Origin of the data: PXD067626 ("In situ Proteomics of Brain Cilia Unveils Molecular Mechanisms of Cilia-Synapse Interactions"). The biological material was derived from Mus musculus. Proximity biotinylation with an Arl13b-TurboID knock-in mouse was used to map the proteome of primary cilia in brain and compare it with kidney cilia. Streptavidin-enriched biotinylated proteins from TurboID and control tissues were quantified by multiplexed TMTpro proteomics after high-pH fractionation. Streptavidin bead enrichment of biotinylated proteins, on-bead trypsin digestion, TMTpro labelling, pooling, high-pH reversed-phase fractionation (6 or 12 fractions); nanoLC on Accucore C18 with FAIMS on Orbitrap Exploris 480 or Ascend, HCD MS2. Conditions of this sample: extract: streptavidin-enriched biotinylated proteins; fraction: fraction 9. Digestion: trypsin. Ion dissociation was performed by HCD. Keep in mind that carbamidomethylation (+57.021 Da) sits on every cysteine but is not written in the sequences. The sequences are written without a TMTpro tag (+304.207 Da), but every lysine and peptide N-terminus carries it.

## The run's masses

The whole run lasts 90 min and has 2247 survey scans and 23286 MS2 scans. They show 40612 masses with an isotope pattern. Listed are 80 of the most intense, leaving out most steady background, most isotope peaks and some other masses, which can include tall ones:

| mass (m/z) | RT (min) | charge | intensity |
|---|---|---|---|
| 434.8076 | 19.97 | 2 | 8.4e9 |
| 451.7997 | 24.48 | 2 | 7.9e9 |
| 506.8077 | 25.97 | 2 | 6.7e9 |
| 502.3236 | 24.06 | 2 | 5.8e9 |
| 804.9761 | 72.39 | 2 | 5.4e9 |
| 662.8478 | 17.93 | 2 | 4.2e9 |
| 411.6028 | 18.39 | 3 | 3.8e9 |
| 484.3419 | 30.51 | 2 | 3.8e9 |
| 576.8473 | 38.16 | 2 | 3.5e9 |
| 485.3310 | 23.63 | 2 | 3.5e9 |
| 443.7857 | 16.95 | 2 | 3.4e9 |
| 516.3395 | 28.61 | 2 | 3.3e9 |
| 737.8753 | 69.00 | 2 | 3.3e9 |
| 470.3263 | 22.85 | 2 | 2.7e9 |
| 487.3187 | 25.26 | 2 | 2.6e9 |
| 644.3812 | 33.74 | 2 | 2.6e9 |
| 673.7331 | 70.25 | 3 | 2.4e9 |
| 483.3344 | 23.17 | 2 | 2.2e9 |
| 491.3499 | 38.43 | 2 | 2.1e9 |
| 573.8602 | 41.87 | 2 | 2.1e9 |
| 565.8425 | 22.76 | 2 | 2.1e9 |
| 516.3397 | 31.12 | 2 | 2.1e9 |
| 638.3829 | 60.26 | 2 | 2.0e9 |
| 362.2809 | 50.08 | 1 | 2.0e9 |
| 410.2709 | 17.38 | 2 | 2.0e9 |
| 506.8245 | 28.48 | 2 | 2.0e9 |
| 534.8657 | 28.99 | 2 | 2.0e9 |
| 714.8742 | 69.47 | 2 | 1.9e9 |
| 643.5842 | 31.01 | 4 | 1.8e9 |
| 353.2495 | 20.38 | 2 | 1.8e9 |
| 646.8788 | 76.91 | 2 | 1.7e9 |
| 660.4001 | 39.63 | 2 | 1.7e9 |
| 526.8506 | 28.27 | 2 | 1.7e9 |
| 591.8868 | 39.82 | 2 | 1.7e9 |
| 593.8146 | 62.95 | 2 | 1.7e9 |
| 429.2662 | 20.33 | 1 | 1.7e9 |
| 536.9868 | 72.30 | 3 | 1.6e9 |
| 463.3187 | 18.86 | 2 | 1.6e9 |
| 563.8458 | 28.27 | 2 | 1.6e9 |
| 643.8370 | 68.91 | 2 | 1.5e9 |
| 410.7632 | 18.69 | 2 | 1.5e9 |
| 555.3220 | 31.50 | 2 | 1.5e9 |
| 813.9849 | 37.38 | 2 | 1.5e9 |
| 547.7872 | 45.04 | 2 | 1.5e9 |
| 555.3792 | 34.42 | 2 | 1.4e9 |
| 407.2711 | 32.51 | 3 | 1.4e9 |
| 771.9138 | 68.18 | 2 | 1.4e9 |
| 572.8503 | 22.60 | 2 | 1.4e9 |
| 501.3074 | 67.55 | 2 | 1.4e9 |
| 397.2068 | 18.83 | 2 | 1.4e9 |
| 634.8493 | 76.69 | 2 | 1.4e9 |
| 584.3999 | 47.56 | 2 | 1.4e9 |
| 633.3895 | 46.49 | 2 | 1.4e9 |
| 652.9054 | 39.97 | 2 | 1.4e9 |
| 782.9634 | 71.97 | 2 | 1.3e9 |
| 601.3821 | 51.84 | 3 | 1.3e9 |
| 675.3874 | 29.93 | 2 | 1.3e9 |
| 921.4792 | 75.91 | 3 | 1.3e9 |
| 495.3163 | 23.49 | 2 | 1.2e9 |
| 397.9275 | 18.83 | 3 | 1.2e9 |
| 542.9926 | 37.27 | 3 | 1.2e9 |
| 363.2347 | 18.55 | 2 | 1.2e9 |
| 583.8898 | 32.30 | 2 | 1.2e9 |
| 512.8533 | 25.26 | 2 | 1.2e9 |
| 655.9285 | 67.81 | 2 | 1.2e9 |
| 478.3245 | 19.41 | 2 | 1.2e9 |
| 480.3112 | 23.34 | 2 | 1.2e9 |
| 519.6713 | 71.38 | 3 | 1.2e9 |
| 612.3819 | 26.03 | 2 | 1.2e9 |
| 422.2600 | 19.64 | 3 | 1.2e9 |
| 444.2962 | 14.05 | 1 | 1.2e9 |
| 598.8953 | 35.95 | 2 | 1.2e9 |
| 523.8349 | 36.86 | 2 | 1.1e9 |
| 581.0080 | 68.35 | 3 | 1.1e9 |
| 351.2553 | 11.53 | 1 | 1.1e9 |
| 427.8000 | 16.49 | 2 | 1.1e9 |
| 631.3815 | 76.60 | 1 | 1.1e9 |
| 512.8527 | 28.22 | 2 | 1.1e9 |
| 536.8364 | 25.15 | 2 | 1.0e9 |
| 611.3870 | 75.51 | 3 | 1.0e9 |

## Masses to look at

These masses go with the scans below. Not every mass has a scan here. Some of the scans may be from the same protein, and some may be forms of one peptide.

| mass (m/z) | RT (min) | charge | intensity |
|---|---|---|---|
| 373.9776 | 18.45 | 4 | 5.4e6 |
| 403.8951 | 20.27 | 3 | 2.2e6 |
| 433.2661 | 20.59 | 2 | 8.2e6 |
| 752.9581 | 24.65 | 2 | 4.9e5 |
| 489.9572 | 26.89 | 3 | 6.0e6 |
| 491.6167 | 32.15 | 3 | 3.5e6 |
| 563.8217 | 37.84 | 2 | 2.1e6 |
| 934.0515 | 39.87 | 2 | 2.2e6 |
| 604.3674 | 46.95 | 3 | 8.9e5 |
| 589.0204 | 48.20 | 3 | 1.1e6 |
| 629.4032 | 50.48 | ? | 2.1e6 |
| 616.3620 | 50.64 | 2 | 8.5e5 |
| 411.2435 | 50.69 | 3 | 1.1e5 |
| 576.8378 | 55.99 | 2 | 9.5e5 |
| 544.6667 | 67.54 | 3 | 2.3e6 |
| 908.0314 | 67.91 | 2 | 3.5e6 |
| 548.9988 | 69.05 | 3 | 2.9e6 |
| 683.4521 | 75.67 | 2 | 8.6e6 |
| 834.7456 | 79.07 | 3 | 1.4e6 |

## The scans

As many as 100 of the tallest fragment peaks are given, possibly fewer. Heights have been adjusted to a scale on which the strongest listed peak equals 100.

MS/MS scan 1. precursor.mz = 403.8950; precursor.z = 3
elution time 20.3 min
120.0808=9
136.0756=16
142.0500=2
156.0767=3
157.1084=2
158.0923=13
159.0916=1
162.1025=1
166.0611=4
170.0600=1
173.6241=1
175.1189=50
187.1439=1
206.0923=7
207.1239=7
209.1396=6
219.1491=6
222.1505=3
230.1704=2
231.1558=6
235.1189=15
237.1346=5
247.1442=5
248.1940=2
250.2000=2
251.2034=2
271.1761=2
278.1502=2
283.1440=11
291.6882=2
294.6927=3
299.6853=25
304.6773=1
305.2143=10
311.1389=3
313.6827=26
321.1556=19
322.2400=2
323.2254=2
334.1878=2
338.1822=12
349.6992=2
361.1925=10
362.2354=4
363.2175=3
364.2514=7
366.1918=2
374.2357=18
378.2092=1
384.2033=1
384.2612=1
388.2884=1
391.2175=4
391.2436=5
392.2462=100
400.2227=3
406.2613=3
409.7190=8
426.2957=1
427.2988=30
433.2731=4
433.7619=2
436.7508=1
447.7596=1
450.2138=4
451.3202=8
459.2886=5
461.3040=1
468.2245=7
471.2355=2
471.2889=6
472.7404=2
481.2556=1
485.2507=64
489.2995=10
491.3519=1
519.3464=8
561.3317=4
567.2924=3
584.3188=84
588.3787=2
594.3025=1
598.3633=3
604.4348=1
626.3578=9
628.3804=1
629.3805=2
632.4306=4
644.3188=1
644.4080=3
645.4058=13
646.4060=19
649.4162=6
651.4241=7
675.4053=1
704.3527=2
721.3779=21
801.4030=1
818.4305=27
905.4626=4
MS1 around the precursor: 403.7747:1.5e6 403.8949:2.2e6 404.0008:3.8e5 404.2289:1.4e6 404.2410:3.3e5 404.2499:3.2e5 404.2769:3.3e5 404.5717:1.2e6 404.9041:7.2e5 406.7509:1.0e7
Interpretation: SPHVFYR
P(correct): 99%
Protein: Ubiquitin carboxyl-terminal hydrolase 9X (Usp9x, P70398)
Fragment matches: {"imm(F)": 120.08, "imm(Y)": 136.08, "y1-H2O": 157.11, "y1-NH3": 158.09, "y1": 175.12, "int(PH-CO)": 207.12, "int(HV-CO)": 209.14, "int(VF-CO)": 219.15, "int(PH)": 235.12, "int(HV)": 237.13, "int(VF)": 247.14, "int(FY-CO)": 283.14, "b3-H2O^2+": 304.68, "intact tag": 305.21, "int(FY)": 311.14, "b3^2+": 313.68, "y2-NH3": 321.16, "int(PHV)": 334.19, "y2": 338.18, "y5^2+": 361.19, "b4^2+": 363.22, "a1": 364.25, "int(HVF)": 384.20, "b1": 392.25, "y6^2+": 409.72, "b5^2+": 436.75, "a2": 461.30, "y3-NH3": 468.22, "b2-H2O": 471.29, "int(PHVF)": 481.26, "y3": 485.25, "b2": 489.30, "y4-NH3": 567.29, "y4": 584.32, "a3": 598.36, "b3": 626.36, "int(PHVFY)": 644.32, "y5-NH3": 704.35, "y5": 721.38, "y6-NH3": 801.40, "y6": 818.43}

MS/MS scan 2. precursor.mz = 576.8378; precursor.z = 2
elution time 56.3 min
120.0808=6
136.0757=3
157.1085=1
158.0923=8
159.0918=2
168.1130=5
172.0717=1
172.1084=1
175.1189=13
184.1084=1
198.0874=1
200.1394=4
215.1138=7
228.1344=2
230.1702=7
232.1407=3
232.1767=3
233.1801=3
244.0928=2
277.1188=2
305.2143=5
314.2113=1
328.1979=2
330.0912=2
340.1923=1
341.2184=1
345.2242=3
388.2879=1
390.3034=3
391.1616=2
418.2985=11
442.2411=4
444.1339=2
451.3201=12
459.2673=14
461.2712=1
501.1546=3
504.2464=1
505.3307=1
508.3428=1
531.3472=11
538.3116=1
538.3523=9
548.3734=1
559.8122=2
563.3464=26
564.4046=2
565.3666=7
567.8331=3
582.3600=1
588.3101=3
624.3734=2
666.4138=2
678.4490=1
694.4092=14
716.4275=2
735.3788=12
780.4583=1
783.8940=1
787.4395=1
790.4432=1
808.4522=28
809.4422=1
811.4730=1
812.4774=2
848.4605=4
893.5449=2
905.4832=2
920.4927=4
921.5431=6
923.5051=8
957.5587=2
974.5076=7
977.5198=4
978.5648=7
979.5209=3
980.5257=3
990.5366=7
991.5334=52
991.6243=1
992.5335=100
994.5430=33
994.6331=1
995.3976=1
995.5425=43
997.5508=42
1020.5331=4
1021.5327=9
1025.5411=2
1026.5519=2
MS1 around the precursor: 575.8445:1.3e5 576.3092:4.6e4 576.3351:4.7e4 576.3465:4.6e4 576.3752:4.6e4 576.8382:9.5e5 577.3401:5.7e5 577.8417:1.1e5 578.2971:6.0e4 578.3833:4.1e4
Interpretation: LFENIGR
P(correct): 99%
Protein: Serine/threonine-protein kinase STK11 (Stk11, Q9WTK7)
Fragment matches: {"imm(F)": 120.08, "y1-H2O": 157.11, "y1-NH3": 158.09, "y1": 175.12, "y2-NH3": 215.11, "y2": 232.14, "intact tag": 305.21, "y3-NH3": 328.20, "y3": 345.22, "a1": 390.30, "int(FEN)": 391.16, "b1": 418.30, "y4-NH3": 442.24, "y4": 459.27, "int(FENI)": 504.25, "b2": 565.37, "p-H2O^2+": 567.83, "y5": 588.31, "a3": 666.41, "b3": 694.41, "y6": 735.38, "a4": 780.46, "b4-H2O": 790.44, "b4": 808.45, "a5": 893.54, "b5": 921.54, "b6": 978.56}

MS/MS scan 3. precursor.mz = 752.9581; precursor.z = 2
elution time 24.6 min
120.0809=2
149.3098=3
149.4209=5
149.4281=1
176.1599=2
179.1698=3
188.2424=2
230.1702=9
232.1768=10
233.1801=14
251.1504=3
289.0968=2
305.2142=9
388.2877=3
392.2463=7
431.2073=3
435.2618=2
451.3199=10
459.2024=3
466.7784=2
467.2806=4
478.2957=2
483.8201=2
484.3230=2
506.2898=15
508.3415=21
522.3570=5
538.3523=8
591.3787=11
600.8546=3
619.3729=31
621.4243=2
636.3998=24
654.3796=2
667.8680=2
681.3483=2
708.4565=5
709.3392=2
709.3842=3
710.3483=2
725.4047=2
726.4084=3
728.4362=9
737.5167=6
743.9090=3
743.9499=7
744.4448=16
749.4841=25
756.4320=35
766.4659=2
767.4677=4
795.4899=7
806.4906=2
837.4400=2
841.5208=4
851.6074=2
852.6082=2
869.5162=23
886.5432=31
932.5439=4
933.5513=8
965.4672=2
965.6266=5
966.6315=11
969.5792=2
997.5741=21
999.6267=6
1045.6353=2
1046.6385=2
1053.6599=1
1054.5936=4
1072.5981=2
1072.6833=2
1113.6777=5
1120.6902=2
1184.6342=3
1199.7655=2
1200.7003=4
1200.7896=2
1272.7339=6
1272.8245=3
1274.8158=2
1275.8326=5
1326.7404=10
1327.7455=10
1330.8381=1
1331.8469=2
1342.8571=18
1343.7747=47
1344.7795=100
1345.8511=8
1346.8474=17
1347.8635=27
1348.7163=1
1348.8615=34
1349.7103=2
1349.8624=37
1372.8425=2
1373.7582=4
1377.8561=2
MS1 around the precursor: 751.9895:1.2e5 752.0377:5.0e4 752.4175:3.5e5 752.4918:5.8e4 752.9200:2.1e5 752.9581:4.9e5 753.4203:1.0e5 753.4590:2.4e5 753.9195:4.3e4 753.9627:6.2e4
Interpretation: SNIHLQGK
P(correct): 99%
Protein: Ryanodine receptor 2 (Ryr2, E9Q401)
Fragment matches: {"intact tag": 305.21, "b1": 392.25, "b5^2+": 435.26, "y1": 451.32, "a2": 478.30, "b2": 506.29, "y2": 508.34, "a3": 591.38, "b3": 619.37, "y3": 636.40, "a4": 728.44, "p-H2O^2+": 743.95, "p-NH3^2+": 744.44, "y4": 749.48, "b4": 756.43, "a5": 841.52, "b5": 869.52, "y5": 886.54, "a6": 969.58, "b6": 997.57, "y6": 999.63, "b7": 1054.59, "y7": 1113.68}

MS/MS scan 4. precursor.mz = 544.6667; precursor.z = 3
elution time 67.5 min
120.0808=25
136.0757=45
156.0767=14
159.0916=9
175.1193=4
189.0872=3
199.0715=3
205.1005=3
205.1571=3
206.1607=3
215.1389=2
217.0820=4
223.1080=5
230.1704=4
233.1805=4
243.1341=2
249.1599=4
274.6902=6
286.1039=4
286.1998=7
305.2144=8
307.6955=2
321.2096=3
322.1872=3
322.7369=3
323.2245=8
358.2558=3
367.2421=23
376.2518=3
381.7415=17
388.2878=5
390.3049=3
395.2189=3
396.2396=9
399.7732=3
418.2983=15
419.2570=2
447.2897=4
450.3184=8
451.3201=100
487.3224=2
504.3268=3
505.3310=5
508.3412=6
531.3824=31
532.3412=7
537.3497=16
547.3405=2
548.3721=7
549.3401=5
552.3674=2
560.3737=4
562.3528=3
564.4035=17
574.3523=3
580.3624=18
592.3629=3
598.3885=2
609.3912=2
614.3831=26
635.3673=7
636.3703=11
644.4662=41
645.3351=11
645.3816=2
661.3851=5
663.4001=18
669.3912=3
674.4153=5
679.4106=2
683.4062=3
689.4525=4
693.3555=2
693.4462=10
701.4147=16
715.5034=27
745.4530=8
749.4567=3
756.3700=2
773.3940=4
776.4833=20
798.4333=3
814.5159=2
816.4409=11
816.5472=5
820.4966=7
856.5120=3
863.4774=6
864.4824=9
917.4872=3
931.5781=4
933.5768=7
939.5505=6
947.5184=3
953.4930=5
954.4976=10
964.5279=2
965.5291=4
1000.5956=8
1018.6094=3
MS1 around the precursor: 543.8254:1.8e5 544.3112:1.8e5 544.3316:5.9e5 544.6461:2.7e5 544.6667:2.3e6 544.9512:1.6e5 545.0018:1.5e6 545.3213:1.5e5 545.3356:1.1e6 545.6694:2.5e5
Interpretation: ILLATDSYK
P(correct): 99%
Protein: Nicotinamide phosphoribosyltransferase (Nampt, Q99KQ4)
Fragment matches: {"imm(Y)": 136.08, "int(TD-CO)": 189.09, "int(TD-H2O)": 199.07, "int(TD)": 217.08, "intact tag": 305.21, "y2^2+": 307.70, "a1": 390.30, "b1": 418.30, "y1": 451.32, "b2": 531.38, "y2": 614.38, "b3": 644.47, "y3-H2O": 683.41, "y3": 701.41, "b4": 715.50, "y4-H2O": 798.43, "y4": 816.44, "b5": 816.55, "y5": 917.49, "b6": 931.58, "b7-H2O": 1000.60, "b7": 1018.61}

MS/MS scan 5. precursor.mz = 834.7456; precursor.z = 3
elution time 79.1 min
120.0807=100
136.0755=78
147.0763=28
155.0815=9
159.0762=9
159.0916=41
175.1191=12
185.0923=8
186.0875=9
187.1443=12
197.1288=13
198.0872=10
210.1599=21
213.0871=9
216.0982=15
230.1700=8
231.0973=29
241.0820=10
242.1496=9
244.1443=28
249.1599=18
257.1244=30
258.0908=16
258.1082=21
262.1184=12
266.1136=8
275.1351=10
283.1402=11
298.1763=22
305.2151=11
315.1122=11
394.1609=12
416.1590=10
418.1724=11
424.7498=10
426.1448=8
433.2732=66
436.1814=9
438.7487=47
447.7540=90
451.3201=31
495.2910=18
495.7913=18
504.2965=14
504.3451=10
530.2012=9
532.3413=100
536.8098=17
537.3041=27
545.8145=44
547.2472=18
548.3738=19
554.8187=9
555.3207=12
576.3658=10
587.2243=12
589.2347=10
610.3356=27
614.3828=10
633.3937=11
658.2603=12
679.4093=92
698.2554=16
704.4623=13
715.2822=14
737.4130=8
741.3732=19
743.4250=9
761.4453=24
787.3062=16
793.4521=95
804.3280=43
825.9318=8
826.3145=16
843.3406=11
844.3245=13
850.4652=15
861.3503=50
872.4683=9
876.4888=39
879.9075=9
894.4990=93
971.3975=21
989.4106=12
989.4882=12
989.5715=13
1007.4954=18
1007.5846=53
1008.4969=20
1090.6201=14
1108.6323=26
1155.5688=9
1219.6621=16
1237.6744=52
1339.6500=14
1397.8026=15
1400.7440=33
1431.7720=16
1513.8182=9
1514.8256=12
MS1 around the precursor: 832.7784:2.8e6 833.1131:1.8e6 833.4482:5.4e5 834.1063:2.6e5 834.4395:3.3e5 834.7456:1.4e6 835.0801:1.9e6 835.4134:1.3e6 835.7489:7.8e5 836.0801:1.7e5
Interpretation: QVFNTLTEYIQGPCTGNQQ
P(correct): 99%
Protein: Ryanodine receptor 2 (Ryr2, E9Q401)
Fragment matches: {"imm(F)": 120.08, "imm(Y)": 136.08, "y1": 147.08, "int(GP)": 155.08, "int(TG)": 159.08, "int(QG)": 186.09, "int(NT-H2O)": 198.09, "int(TE-H2O)": 213.09, "int(NT)": 216.10, "int(TE)": 231.10, "int(IQ)": 242.15, "y2-H2O": 257.12, "int(PC)": 258.09, "y2-NH3": 258.11, "int(FN)": 262.12, "y2": 275.14, "int(QGP)": 283.14, "intact tag": 305.22, "int(GPC)": 315.11, "int(TEY)": 394.16, "int(GPCT)": 416.16, "b1": 433.27, "a2": 504.35, "int(PCTGN)": 530.20, "b2": 532.34, "y5": 547.25, "int(PCTGNQ)": 658.26, "b3": 679.41, "y7-NH3": 787.31, "b4": 793.45, "y7": 804.33, "y8-H2O": 843.34, "y8-NH3": 844.32, "y8": 861.35, "b5-H2O": 876.49, "b5": 894.50, "y9-H2O": 971.40, "y9": 989.41, "b6-H2O": 989.57, "b6": 1007.58, "b7-H2O": 1090.62, "b7": 1108.63, "b8-H2O": 1219.66, "b8": 1237.67, "b9": 1400.74, "b10": 1513.82, "b10 M+1": 1514.83}

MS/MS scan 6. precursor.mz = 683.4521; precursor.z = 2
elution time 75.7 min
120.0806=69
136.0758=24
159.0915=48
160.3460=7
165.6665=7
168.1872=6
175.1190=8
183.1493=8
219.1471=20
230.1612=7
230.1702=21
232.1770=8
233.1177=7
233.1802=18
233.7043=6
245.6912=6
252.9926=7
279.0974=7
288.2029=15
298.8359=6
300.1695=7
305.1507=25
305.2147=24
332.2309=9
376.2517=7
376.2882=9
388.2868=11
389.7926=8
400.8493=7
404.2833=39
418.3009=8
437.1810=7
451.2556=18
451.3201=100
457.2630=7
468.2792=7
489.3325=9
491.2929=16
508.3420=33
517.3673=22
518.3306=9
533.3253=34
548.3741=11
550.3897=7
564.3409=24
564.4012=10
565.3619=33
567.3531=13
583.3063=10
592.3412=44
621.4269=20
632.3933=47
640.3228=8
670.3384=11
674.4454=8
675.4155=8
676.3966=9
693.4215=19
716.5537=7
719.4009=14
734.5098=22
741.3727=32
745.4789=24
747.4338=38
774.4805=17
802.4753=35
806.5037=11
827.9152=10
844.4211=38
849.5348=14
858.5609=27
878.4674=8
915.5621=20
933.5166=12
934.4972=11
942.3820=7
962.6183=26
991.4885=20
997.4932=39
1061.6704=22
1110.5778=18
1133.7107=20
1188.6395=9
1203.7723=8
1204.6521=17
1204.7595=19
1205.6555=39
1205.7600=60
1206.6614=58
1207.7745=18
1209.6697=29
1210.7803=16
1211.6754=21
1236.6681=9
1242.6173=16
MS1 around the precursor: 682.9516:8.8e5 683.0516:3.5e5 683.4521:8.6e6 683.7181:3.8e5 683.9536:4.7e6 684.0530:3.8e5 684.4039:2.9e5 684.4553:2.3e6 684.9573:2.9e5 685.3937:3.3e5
Interpretation: VLDILGK
P(correct): 98%
Protein: Nicotinamide phosphoribosyltransferase (Nampt, Q99KQ4)
Fragment matches: {"intact tag": 305.21, "a1": 376.29, "b1": 404.28, "y1": 451.32, "y2": 508.34, "b2": 517.37, "y3": 621.43, "b3": 632.39, "p-H2O^2+": 674.45, "y4": 734.51, "b4": 745.48, "y5": 849.53, "b5": 858.56, "y6": 962.62}

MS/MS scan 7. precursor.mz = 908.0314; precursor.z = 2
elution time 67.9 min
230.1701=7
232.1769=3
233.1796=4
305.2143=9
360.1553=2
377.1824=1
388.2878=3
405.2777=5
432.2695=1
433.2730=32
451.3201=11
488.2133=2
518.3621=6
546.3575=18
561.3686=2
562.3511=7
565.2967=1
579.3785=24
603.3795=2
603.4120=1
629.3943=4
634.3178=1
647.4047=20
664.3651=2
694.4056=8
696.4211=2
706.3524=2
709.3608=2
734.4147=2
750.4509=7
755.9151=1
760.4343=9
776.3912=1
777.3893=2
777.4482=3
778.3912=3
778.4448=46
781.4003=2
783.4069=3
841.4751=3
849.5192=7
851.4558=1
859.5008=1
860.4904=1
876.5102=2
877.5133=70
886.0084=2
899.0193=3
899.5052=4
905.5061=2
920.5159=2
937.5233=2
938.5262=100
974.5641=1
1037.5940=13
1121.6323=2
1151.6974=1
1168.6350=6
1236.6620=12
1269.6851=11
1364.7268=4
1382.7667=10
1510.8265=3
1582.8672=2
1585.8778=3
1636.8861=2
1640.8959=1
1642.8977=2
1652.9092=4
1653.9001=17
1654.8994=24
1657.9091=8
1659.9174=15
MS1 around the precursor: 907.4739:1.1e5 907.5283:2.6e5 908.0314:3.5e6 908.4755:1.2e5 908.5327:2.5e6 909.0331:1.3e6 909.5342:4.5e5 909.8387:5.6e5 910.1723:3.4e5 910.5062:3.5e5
Interpretation: EMVLQTISASK
P(correct): 55%
Protein: Ryanodine receptor 2 (Ryr2, E9Q401), if the peptide is right
Fragment matches: {"intact tag": 305.21, "y1": 451.32, "b2": 565.30, "b3": 664.37, "y4": 696.42, "b4": 777.45, "a5": 877.51, "p-H2O^2+": 899.02, "b5": 905.51, "y8": 1151.70}

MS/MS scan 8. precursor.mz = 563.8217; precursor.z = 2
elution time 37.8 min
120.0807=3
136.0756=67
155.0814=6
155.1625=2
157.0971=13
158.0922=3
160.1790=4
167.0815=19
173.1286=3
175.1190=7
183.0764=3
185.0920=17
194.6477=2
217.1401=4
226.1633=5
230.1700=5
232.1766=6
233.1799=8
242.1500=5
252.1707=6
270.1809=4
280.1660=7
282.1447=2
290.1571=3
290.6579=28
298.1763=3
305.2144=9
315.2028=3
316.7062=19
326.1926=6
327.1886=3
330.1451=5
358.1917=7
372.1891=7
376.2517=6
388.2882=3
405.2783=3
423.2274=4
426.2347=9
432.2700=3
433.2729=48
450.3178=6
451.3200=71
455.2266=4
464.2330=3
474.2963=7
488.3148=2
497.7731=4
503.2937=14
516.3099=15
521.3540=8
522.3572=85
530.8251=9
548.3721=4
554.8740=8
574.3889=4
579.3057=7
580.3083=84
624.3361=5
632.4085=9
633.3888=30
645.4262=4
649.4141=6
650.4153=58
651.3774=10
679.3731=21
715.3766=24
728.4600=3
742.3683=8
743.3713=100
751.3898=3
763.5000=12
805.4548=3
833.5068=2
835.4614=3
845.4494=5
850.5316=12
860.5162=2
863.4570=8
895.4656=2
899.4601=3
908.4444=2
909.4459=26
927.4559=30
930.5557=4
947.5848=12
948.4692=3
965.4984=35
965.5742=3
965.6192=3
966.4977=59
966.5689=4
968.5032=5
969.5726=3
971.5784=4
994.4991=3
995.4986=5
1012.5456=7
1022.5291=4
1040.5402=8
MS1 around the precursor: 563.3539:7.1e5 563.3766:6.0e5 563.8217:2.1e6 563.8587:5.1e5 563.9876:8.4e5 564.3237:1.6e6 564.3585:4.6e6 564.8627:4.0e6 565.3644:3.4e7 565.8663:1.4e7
Interpretation: AVVACFR
P(correct): 30%
Protein: Ryanodine receptor 2 (Ryr2, E9Q401) (or a close relative), if the peptide is right
Fragment matches: {"imm(F)": 120.08, "y1-NH3": 158.09, "y1": 175.12, "intact tag": 305.21, "b1": 376.25, "b3": 574.39, "b4": 645.43, "y6": 751.39, "b5": 805.45}

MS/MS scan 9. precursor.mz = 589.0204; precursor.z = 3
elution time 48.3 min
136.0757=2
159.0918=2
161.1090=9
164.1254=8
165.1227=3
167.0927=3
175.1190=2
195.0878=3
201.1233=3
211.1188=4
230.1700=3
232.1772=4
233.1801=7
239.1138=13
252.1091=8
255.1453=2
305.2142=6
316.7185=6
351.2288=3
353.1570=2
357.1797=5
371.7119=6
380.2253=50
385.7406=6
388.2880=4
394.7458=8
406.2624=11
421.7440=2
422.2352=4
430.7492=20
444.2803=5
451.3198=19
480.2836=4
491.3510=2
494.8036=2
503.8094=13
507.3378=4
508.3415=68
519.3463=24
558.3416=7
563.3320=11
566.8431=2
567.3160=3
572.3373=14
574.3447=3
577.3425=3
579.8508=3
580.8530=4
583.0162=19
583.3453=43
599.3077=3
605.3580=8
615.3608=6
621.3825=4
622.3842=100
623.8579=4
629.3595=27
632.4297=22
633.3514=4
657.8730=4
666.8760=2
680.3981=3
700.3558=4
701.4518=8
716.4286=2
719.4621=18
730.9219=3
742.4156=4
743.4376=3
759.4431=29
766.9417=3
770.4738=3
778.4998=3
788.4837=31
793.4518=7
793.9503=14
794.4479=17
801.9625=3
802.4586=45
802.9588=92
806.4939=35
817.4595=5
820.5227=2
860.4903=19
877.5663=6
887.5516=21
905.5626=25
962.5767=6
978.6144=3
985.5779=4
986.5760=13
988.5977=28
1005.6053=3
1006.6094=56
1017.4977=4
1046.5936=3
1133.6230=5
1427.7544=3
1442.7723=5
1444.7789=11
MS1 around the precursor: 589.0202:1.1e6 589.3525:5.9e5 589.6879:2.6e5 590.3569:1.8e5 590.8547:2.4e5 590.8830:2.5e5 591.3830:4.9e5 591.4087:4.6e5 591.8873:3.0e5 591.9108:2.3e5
Interpretation: TILSSVTHNGK
P(correct): 99%
Protein: Ryanodine receptor 2 (Ryr2, E9Q401) (or a close relative)
Fragment matches: {"int(LS)": 201.12, "int(TH-CO)": 211.12, "int(TH)": 239.11, "int(HN)": 252.11, "intact tag": 305.21, "int(THN)": 353.16, "y4-NH3^2+": 371.71, "y4^2+": 380.23, "b1": 406.26, "y5-H2O^2+": 421.74, "y5-NH3^2+": 422.24, "y5^2+": 430.75, "y1": 451.32, "y6^2+": 480.28, "a2": 491.35, "y2": 508.34, "b2": 519.35, "b8-H2O^2+": 563.33, "y8^2+": 567.32, "b8^2+": 572.34, "p-H2O^3+": 583.02, "p-NH3^3+": 583.35, "y3-NH3": 605.36, "y3": 622.38, "y9^2+": 623.86, "b9^2+": 629.36, "b3": 632.43, "b10^2+": 657.87, "y10^2+": 680.40, "b4-H2O": 701.45, "b4": 719.46, "y4-NH3": 742.42, "y4": 759.44, "a5": 778.50, "b5-H2O": 788.48, "b5": 806.49, "y5": 860.49, "a6": 877.57, "b6-H2O": 887.55, "b6": 905.56, "a7": 978.61, "b7-H2O": 988.60, "b7": 1006.61, "y7": 1046.59, "y8": 1133.62}

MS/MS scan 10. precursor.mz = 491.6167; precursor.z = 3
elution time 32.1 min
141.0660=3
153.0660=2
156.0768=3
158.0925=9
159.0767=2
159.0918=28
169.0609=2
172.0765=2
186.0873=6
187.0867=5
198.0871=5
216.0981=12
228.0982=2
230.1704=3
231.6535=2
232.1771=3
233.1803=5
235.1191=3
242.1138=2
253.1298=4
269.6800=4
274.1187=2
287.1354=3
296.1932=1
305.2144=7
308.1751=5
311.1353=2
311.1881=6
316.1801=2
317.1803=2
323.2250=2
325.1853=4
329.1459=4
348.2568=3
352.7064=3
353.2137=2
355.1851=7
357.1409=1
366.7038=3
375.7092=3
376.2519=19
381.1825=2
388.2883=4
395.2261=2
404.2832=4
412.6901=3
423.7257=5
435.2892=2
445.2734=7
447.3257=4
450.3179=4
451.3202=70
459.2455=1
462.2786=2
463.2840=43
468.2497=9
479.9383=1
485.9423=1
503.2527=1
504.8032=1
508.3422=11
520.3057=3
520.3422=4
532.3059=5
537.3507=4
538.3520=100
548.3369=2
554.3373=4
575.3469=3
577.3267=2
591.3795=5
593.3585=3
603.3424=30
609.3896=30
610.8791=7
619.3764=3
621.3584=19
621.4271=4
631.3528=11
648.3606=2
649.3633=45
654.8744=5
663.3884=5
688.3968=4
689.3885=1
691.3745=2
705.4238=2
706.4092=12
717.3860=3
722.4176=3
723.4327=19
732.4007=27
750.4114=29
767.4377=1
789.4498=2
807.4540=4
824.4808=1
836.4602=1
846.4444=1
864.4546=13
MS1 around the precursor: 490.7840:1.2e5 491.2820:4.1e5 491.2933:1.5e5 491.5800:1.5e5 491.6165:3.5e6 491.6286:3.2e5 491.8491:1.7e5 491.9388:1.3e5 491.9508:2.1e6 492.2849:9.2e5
Interpretation: ASWTNASK
P(correct): 99%
Protein: Ubiquitin carboxyl-terminal hydrolase 9X (Usp9x, P70398) (or a close relative)
Fragment matches: {"int(AS-H2O)": 141.07, "int(NA-CO)": 158.09, "int(AS)": 159.08, "imm(W)": 159.09, "int(NA)": 186.09, "int(TN-H2O)": 198.09, "int(TN)": 216.10, "y2^2+": 269.68, "int(SW)": 274.12, "int(TNA)": 287.14, "y3-H2O^2+": 296.19, "intact tag": 305.21, "a1": 348.26, "y4-H2O^2+": 353.21, "b1": 376.25, "a2": 435.29, "b2-H2O": 445.27, "y1": 451.32, "b2": 463.28, "p-NH3^3+": 485.94, "y2-H2O": 520.34, "y2": 538.35, "y3-H2O": 591.38, "y3": 609.39, "b3-H2O": 631.35, "b3": 649.36, "y4-H2O": 705.42, "y4-NH3": 706.41, "a4": 722.42, "y4": 723.43, "b4-H2O": 732.40, "b4": 750.41, "y5-NH3": 807.45, "y5": 824.48, "a5": 836.46, "b5-H2O": 846.44, "b5": 864.45}

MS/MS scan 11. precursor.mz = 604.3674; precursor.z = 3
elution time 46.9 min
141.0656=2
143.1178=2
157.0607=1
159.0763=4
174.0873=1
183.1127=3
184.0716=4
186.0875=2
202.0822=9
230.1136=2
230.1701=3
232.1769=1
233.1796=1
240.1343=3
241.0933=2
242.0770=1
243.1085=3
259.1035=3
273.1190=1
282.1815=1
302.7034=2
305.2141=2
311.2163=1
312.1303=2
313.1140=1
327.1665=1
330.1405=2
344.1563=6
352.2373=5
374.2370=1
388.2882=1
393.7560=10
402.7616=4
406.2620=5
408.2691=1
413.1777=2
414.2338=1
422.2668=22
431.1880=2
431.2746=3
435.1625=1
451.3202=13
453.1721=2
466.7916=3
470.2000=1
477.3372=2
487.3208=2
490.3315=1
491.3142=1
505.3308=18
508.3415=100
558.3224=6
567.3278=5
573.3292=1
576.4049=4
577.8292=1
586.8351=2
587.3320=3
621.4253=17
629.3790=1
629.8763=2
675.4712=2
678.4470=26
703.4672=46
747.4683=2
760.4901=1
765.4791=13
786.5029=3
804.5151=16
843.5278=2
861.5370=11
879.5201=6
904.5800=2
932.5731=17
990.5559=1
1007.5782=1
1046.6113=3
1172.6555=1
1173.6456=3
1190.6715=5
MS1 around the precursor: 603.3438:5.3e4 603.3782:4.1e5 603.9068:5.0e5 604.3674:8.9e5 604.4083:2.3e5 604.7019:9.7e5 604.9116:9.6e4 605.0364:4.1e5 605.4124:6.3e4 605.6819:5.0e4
Interpretation: TVVVTGANSGIGK
P(correct): 99%
Protein: Dehydrogenase/reductase SDR family member 13 (Dhrs13, Q5SS80)
Fragment matches: {"int(TG-H2O)": 141.07, "int(TG)": 159.08, "int(NS-CO)": 174.09, "int(NS-H2O)": 184.07, "int(AN)": 186.09, "int(NS)": 202.08, "int(TGA)": 230.11, "int(NSG-H2O)": 241.09, "int(GAN)": 243.11, "int(NSG)": 259.10, "int(ANS)": 273.12, "y3-NH3^2+": 302.70, "intact tag": 305.21, "y3^2+": 311.22, "int(GANS)": 330.14, "int(TGAN)": 344.16, "y5-H2O^2+": 374.24, "b1": 406.26, "y1": 451.32, "a2": 477.34, "b2-H2O": 487.32, "y2-H2O": 490.33, "y2-NH3": 491.31, "b2": 505.33, "y2": 508.34, "a3": 576.40, "y3": 621.43, "a4": 675.47, "y4": 678.45, "b4": 703.47, "y5-H2O": 747.47, "y5": 765.48, "b5-H2O": 786.50, "b5": 804.52, "b6-H2O": 843.53, "b6": 861.54, "y6": 879.52, "a7": 904.58, "b7": 932.57, "y8-NH3": 990.56, "y8": 1007.58, "b8": 1046.61, "b10-H2O": 1172.66, "b10-NH3": 1173.65, "b10": 1190.67}

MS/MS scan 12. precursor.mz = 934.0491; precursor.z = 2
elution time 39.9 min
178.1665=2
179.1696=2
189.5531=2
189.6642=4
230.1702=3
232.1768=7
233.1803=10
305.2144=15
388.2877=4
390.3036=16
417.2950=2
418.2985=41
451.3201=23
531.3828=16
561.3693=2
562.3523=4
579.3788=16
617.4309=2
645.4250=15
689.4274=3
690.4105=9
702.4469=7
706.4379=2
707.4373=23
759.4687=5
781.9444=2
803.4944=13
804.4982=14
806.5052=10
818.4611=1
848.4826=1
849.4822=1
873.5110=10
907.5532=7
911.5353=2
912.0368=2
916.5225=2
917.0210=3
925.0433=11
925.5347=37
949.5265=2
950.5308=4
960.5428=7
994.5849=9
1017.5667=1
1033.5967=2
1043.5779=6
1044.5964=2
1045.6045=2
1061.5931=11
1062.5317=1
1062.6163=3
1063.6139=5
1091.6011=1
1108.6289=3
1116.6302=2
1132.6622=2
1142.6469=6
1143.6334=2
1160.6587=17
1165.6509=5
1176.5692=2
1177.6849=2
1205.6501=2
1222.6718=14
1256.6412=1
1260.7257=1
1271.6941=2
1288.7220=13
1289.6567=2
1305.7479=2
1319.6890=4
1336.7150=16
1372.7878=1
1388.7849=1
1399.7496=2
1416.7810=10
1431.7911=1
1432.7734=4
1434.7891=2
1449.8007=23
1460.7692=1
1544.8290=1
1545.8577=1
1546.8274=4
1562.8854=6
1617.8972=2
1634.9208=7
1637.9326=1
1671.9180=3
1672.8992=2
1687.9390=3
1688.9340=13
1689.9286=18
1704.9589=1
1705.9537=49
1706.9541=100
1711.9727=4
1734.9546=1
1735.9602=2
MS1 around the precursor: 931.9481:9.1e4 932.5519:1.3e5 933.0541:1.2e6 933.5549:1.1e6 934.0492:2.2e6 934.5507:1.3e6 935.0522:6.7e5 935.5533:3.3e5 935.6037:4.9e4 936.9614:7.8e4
Interpretation: ILNGGNSTVQQK
P(correct): 99%
Protein: Ryanodine receptor 2 (Ryr2, E9Q401)
Fragment matches: {"intact tag": 305.21, "a1": 390.30, "b1": 418.30, "y1": 451.32, "b2": 531.38, "y2-H2O": 561.37, "y2-NH3": 562.35, "y2": 579.38, "a3": 617.43, "b3": 645.43, "y3-H2O": 689.43, "y3-NH3": 690.41, "b4": 702.45, "y3": 707.44, "b5": 759.47, "y4": 806.51, "b6": 873.51, "y5": 907.55, "p-H2O^2+": 925.04, "p-NH3^2+": 925.53, "b7": 960.54, "y6": 994.58, "a8": 1033.60, "b8-H2O": 1043.58, "b8": 1061.59, "y7-NH3": 1091.60, "y7": 1108.63, "a9": 1132.66, "b9-H2O": 1142.65, "b9-NH3": 1143.63, "b9": 1160.66, "y8": 1165.65, "y9-NH3": 1205.65, "y9": 1222.67, "a10": 1260.73, "b10-NH3": 1271.69, "b10": 1288.72, "y10-NH3": 1319.69, "y10": 1336.72, "a11": 1388.78, "b11-NH3": 1399.75, "b11": 1416.78, "y11-H2O": 1431.79, "y11-NH3": 1432.77, "y11": 1449.80}

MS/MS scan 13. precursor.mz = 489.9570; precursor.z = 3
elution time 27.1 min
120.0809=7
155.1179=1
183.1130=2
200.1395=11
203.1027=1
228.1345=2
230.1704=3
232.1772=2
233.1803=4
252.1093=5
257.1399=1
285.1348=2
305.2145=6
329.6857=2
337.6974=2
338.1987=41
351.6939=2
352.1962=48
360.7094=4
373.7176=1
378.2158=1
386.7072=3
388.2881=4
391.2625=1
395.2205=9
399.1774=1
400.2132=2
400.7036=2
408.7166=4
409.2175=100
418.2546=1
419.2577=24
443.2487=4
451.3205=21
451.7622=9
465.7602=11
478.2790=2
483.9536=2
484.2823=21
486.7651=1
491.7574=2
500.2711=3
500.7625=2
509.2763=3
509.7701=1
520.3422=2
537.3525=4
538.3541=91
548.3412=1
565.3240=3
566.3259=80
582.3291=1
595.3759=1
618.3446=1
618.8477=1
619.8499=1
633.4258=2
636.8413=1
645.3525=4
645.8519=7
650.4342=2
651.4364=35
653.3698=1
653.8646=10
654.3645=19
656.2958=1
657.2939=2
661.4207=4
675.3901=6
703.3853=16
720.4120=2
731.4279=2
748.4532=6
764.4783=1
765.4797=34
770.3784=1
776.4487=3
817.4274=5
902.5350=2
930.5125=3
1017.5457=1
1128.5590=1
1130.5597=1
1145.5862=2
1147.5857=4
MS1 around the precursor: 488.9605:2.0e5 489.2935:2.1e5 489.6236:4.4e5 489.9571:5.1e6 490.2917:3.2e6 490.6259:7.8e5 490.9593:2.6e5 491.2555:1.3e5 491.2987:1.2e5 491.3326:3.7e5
Interpretation: NFHNISK
P(correct): 99%
Protein: Guanylate cyclase soluble subunit alpha-2 (Gucy1a2, F8VQK3)
Fragment matches: {"imm(F)": 120.08, "int(NI-CO)": 200.14, "int(NI)": 228.13, "int(HN)": 252.11, "int(FH-CO)": 257.14, "int(FH)": 285.13, "intact tag": 305.21, "b3^2+": 352.20, "a1": 391.26, "int(FHN)": 399.18, "b4-H2O^2+": 400.21, "b4-NH3^2+": 400.70, "b4^2+": 409.22, "b1": 419.26, "y1": 451.32, "b5^2+": 465.76, "p-H2O^3+": 483.95, "p-NH3^3+": 484.28, "b6-H2O^2+": 500.27, "b6-NH3^2+": 500.76, "b6^2+": 509.28, "y2-H2O": 520.34, "y2": 538.35, "b2": 566.33, "y3-H2O": 633.43, "y3": 651.44, "a3": 675.39, "b3": 703.39, "y4-NH3": 748.45, "y4": 765.48, "b4": 817.43, "y5": 902.54, "b5": 930.51, "b6": 1017.55}

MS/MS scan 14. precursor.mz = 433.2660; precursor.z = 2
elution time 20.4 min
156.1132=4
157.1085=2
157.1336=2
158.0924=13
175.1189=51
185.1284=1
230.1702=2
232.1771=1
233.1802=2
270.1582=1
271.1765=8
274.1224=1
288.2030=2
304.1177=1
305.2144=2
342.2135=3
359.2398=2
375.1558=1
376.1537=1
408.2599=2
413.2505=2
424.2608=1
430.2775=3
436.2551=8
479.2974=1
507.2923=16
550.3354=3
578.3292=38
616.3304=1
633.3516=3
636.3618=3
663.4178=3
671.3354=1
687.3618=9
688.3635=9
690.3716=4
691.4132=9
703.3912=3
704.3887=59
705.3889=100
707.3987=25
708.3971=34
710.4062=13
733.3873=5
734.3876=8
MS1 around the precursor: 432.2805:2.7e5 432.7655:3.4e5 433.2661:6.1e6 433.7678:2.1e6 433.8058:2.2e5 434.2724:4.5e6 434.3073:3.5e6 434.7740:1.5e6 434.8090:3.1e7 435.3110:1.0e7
Interpretation: unidentified

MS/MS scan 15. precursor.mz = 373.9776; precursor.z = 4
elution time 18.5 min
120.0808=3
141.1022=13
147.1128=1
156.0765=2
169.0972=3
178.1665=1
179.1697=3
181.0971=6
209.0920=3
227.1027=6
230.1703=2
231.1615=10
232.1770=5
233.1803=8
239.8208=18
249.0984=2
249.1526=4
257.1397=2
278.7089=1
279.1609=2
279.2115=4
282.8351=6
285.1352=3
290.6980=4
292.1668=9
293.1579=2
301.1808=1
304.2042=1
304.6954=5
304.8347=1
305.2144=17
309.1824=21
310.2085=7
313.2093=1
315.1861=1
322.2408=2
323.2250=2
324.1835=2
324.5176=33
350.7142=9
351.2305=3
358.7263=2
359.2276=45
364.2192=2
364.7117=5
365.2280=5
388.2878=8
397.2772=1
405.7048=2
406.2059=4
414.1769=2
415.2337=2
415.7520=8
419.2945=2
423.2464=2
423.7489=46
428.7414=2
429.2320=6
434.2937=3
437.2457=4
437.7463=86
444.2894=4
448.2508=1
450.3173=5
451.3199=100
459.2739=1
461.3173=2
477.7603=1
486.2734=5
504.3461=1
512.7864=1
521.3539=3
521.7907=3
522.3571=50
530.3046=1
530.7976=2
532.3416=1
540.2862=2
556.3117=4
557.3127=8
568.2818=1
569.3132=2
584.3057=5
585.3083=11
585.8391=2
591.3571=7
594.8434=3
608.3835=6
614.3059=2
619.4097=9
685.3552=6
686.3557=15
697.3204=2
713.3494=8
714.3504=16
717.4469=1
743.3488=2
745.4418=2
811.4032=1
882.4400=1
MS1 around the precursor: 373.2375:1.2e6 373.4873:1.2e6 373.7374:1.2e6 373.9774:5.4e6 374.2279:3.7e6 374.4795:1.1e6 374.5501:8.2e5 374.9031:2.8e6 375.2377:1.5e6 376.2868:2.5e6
Interpretation: RFHEPAK
P(correct): 98%
Protein: Ryanodine receptor 2 (Ryr2, E9Q401) (or a close relative)
Fragment matches: {"imm(F)": 120.08, "int(PA-CO)": 141.10, "int(PA)": 169.10, "int(EP-H2O)": 209.09, "int(EP)": 227.10, "b1^2+": 231.16, "b3^3+": 249.15, "int(FH-CO)": 257.14, "int(FH)": 285.14, "b4^3+": 292.17, "b2^2+": 304.70, "intact tag": 305.21, "y3^2+": 310.21, "b5^3+": 324.52, "b3-H2O^2+": 364.22, "b3-NH3^2+": 364.71, "int(FHE)": 414.18, "b4-H2O^2+": 428.74, "b4-NH3^2+": 429.23, "y1-NH3": 434.29, "b4^2+": 437.75, "y1": 451.32, "b1": 461.32, "b5-NH3^2+": 477.76, "b5^2+": 486.27, "y2-H2O": 504.35, "b6-H2O^2+": 512.79, "b6^2+": 521.79, "y2": 522.36, "b2-NH3": 591.36, "b2": 608.38, "y3": 619.41, "a3": 717.45, "b3": 745.44}

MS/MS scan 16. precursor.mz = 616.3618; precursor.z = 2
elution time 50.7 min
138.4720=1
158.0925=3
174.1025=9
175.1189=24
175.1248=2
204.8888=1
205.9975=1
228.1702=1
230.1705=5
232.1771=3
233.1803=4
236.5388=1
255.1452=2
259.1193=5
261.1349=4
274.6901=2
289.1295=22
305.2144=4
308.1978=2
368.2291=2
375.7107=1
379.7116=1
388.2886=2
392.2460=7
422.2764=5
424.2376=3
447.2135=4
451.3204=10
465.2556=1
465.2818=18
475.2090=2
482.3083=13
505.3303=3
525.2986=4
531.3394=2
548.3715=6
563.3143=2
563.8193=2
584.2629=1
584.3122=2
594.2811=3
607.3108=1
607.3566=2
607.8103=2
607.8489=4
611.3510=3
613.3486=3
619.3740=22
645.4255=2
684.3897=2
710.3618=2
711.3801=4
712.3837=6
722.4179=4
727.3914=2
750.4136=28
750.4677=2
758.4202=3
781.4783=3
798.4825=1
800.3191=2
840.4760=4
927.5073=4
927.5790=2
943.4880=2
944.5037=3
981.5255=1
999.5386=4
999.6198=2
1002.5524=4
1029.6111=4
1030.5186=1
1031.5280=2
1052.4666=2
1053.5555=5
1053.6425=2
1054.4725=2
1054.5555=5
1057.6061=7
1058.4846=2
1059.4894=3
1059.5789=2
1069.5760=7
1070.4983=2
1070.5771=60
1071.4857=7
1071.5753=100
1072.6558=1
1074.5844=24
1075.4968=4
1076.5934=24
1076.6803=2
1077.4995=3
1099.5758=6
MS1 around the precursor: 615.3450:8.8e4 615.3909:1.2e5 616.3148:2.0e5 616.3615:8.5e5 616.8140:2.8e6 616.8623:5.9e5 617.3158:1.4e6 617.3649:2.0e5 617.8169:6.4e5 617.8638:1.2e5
Interpretation: SLNMPPLR
P(correct): 99%
Protein: Ubiquitin carboxyl-terminal hydrolase 9X (Usp9x, P70398)
Fragment matches: {"y1-NH3": 158.09, "y1": 175.12, "intact tag": 305.21, "int(PPL)": 308.20, "y3-NH3": 368.23, "b1": 392.25, "y4-NH3": 465.28, "y4": 482.31, "b2": 505.33, "p-H2O^2+": 607.36, "p-NH3^2+": 607.85, "y5": 613.35, "b3": 619.37, "y6-NH3": 710.36, "a4": 722.42, "y6": 727.39, "b4": 750.41, "y7": 840.48, "a7": 1029.61, "b7": 1057.61}

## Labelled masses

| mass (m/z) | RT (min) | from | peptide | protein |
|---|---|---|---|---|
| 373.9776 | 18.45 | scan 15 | RFHEPAK | Ryr2 (or a close relative) |
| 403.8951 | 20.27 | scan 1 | SPHVFYR | Usp9x |
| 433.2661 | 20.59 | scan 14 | no label | - |
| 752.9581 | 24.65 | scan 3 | SNIHLQGK | Ryr2 |
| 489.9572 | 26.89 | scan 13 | NFHNISK | Gucy1a2 |
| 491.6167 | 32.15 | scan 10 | ASWTNASK | Usp9x (or a close relative) |
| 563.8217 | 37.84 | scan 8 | AVVACFR (only a guess) | Ryr2 (or a close relative), if the peptide is right |
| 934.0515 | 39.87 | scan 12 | ILNGGNSTVQQK | Ryr2 |
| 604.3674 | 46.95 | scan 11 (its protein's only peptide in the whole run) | TVVVTGANSGIGK | Dhrs13 (rests on one peptide) |
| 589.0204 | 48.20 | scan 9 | TILSSVTHNGK | Ryr2 (or a close relative) |
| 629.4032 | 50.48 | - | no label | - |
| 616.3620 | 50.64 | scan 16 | SLNMPPLR | Usp9x |
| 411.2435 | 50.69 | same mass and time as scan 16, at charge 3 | SLNMPPLR | Usp9x |
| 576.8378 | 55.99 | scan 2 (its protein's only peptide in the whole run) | LFENIGR | Stk11 (rests on one peptide) |
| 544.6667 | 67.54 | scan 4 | ILLATDSYK | Nampt |
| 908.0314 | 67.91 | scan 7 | EMVLQTISASK (uncertain) | Ryr2, if the peptide is right |
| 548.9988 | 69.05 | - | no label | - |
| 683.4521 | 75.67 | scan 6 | VLDILGK | Nampt |
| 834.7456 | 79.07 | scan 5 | QVFNTLTEYIQGPCTGNQQ | Ryr2 |

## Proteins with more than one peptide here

- Scans 1, 10 and 16: 3 peptides of Ubiquitin carboxyl-terminal hydrolase 9X (Usp9x, P70398). These scans cover residues 474-481, 593-599 and 1030-1037 of its 2559 residues. 1 of the peptides could also come from a close relative.
- Scans 3, 5, 9, 12 and 15: 5 peptides of Ryanodine receptor 2 (Ryr2, E9Q401). These scans cover residues 3510-3517, 3764-3775, 3914-3932, 4085-4091 and 4754-4764 of its 4966 residues. 2 of the peptides could also come from a close relative. Scans 7 and 8 may belong here too.
- Scans 4 and 6: 2 peptides of Nicotinamide phosphoribosyltransferase (Nampt, Q99KQ4). These scans cover residues 11-19 and 324-330 of its 491 residues.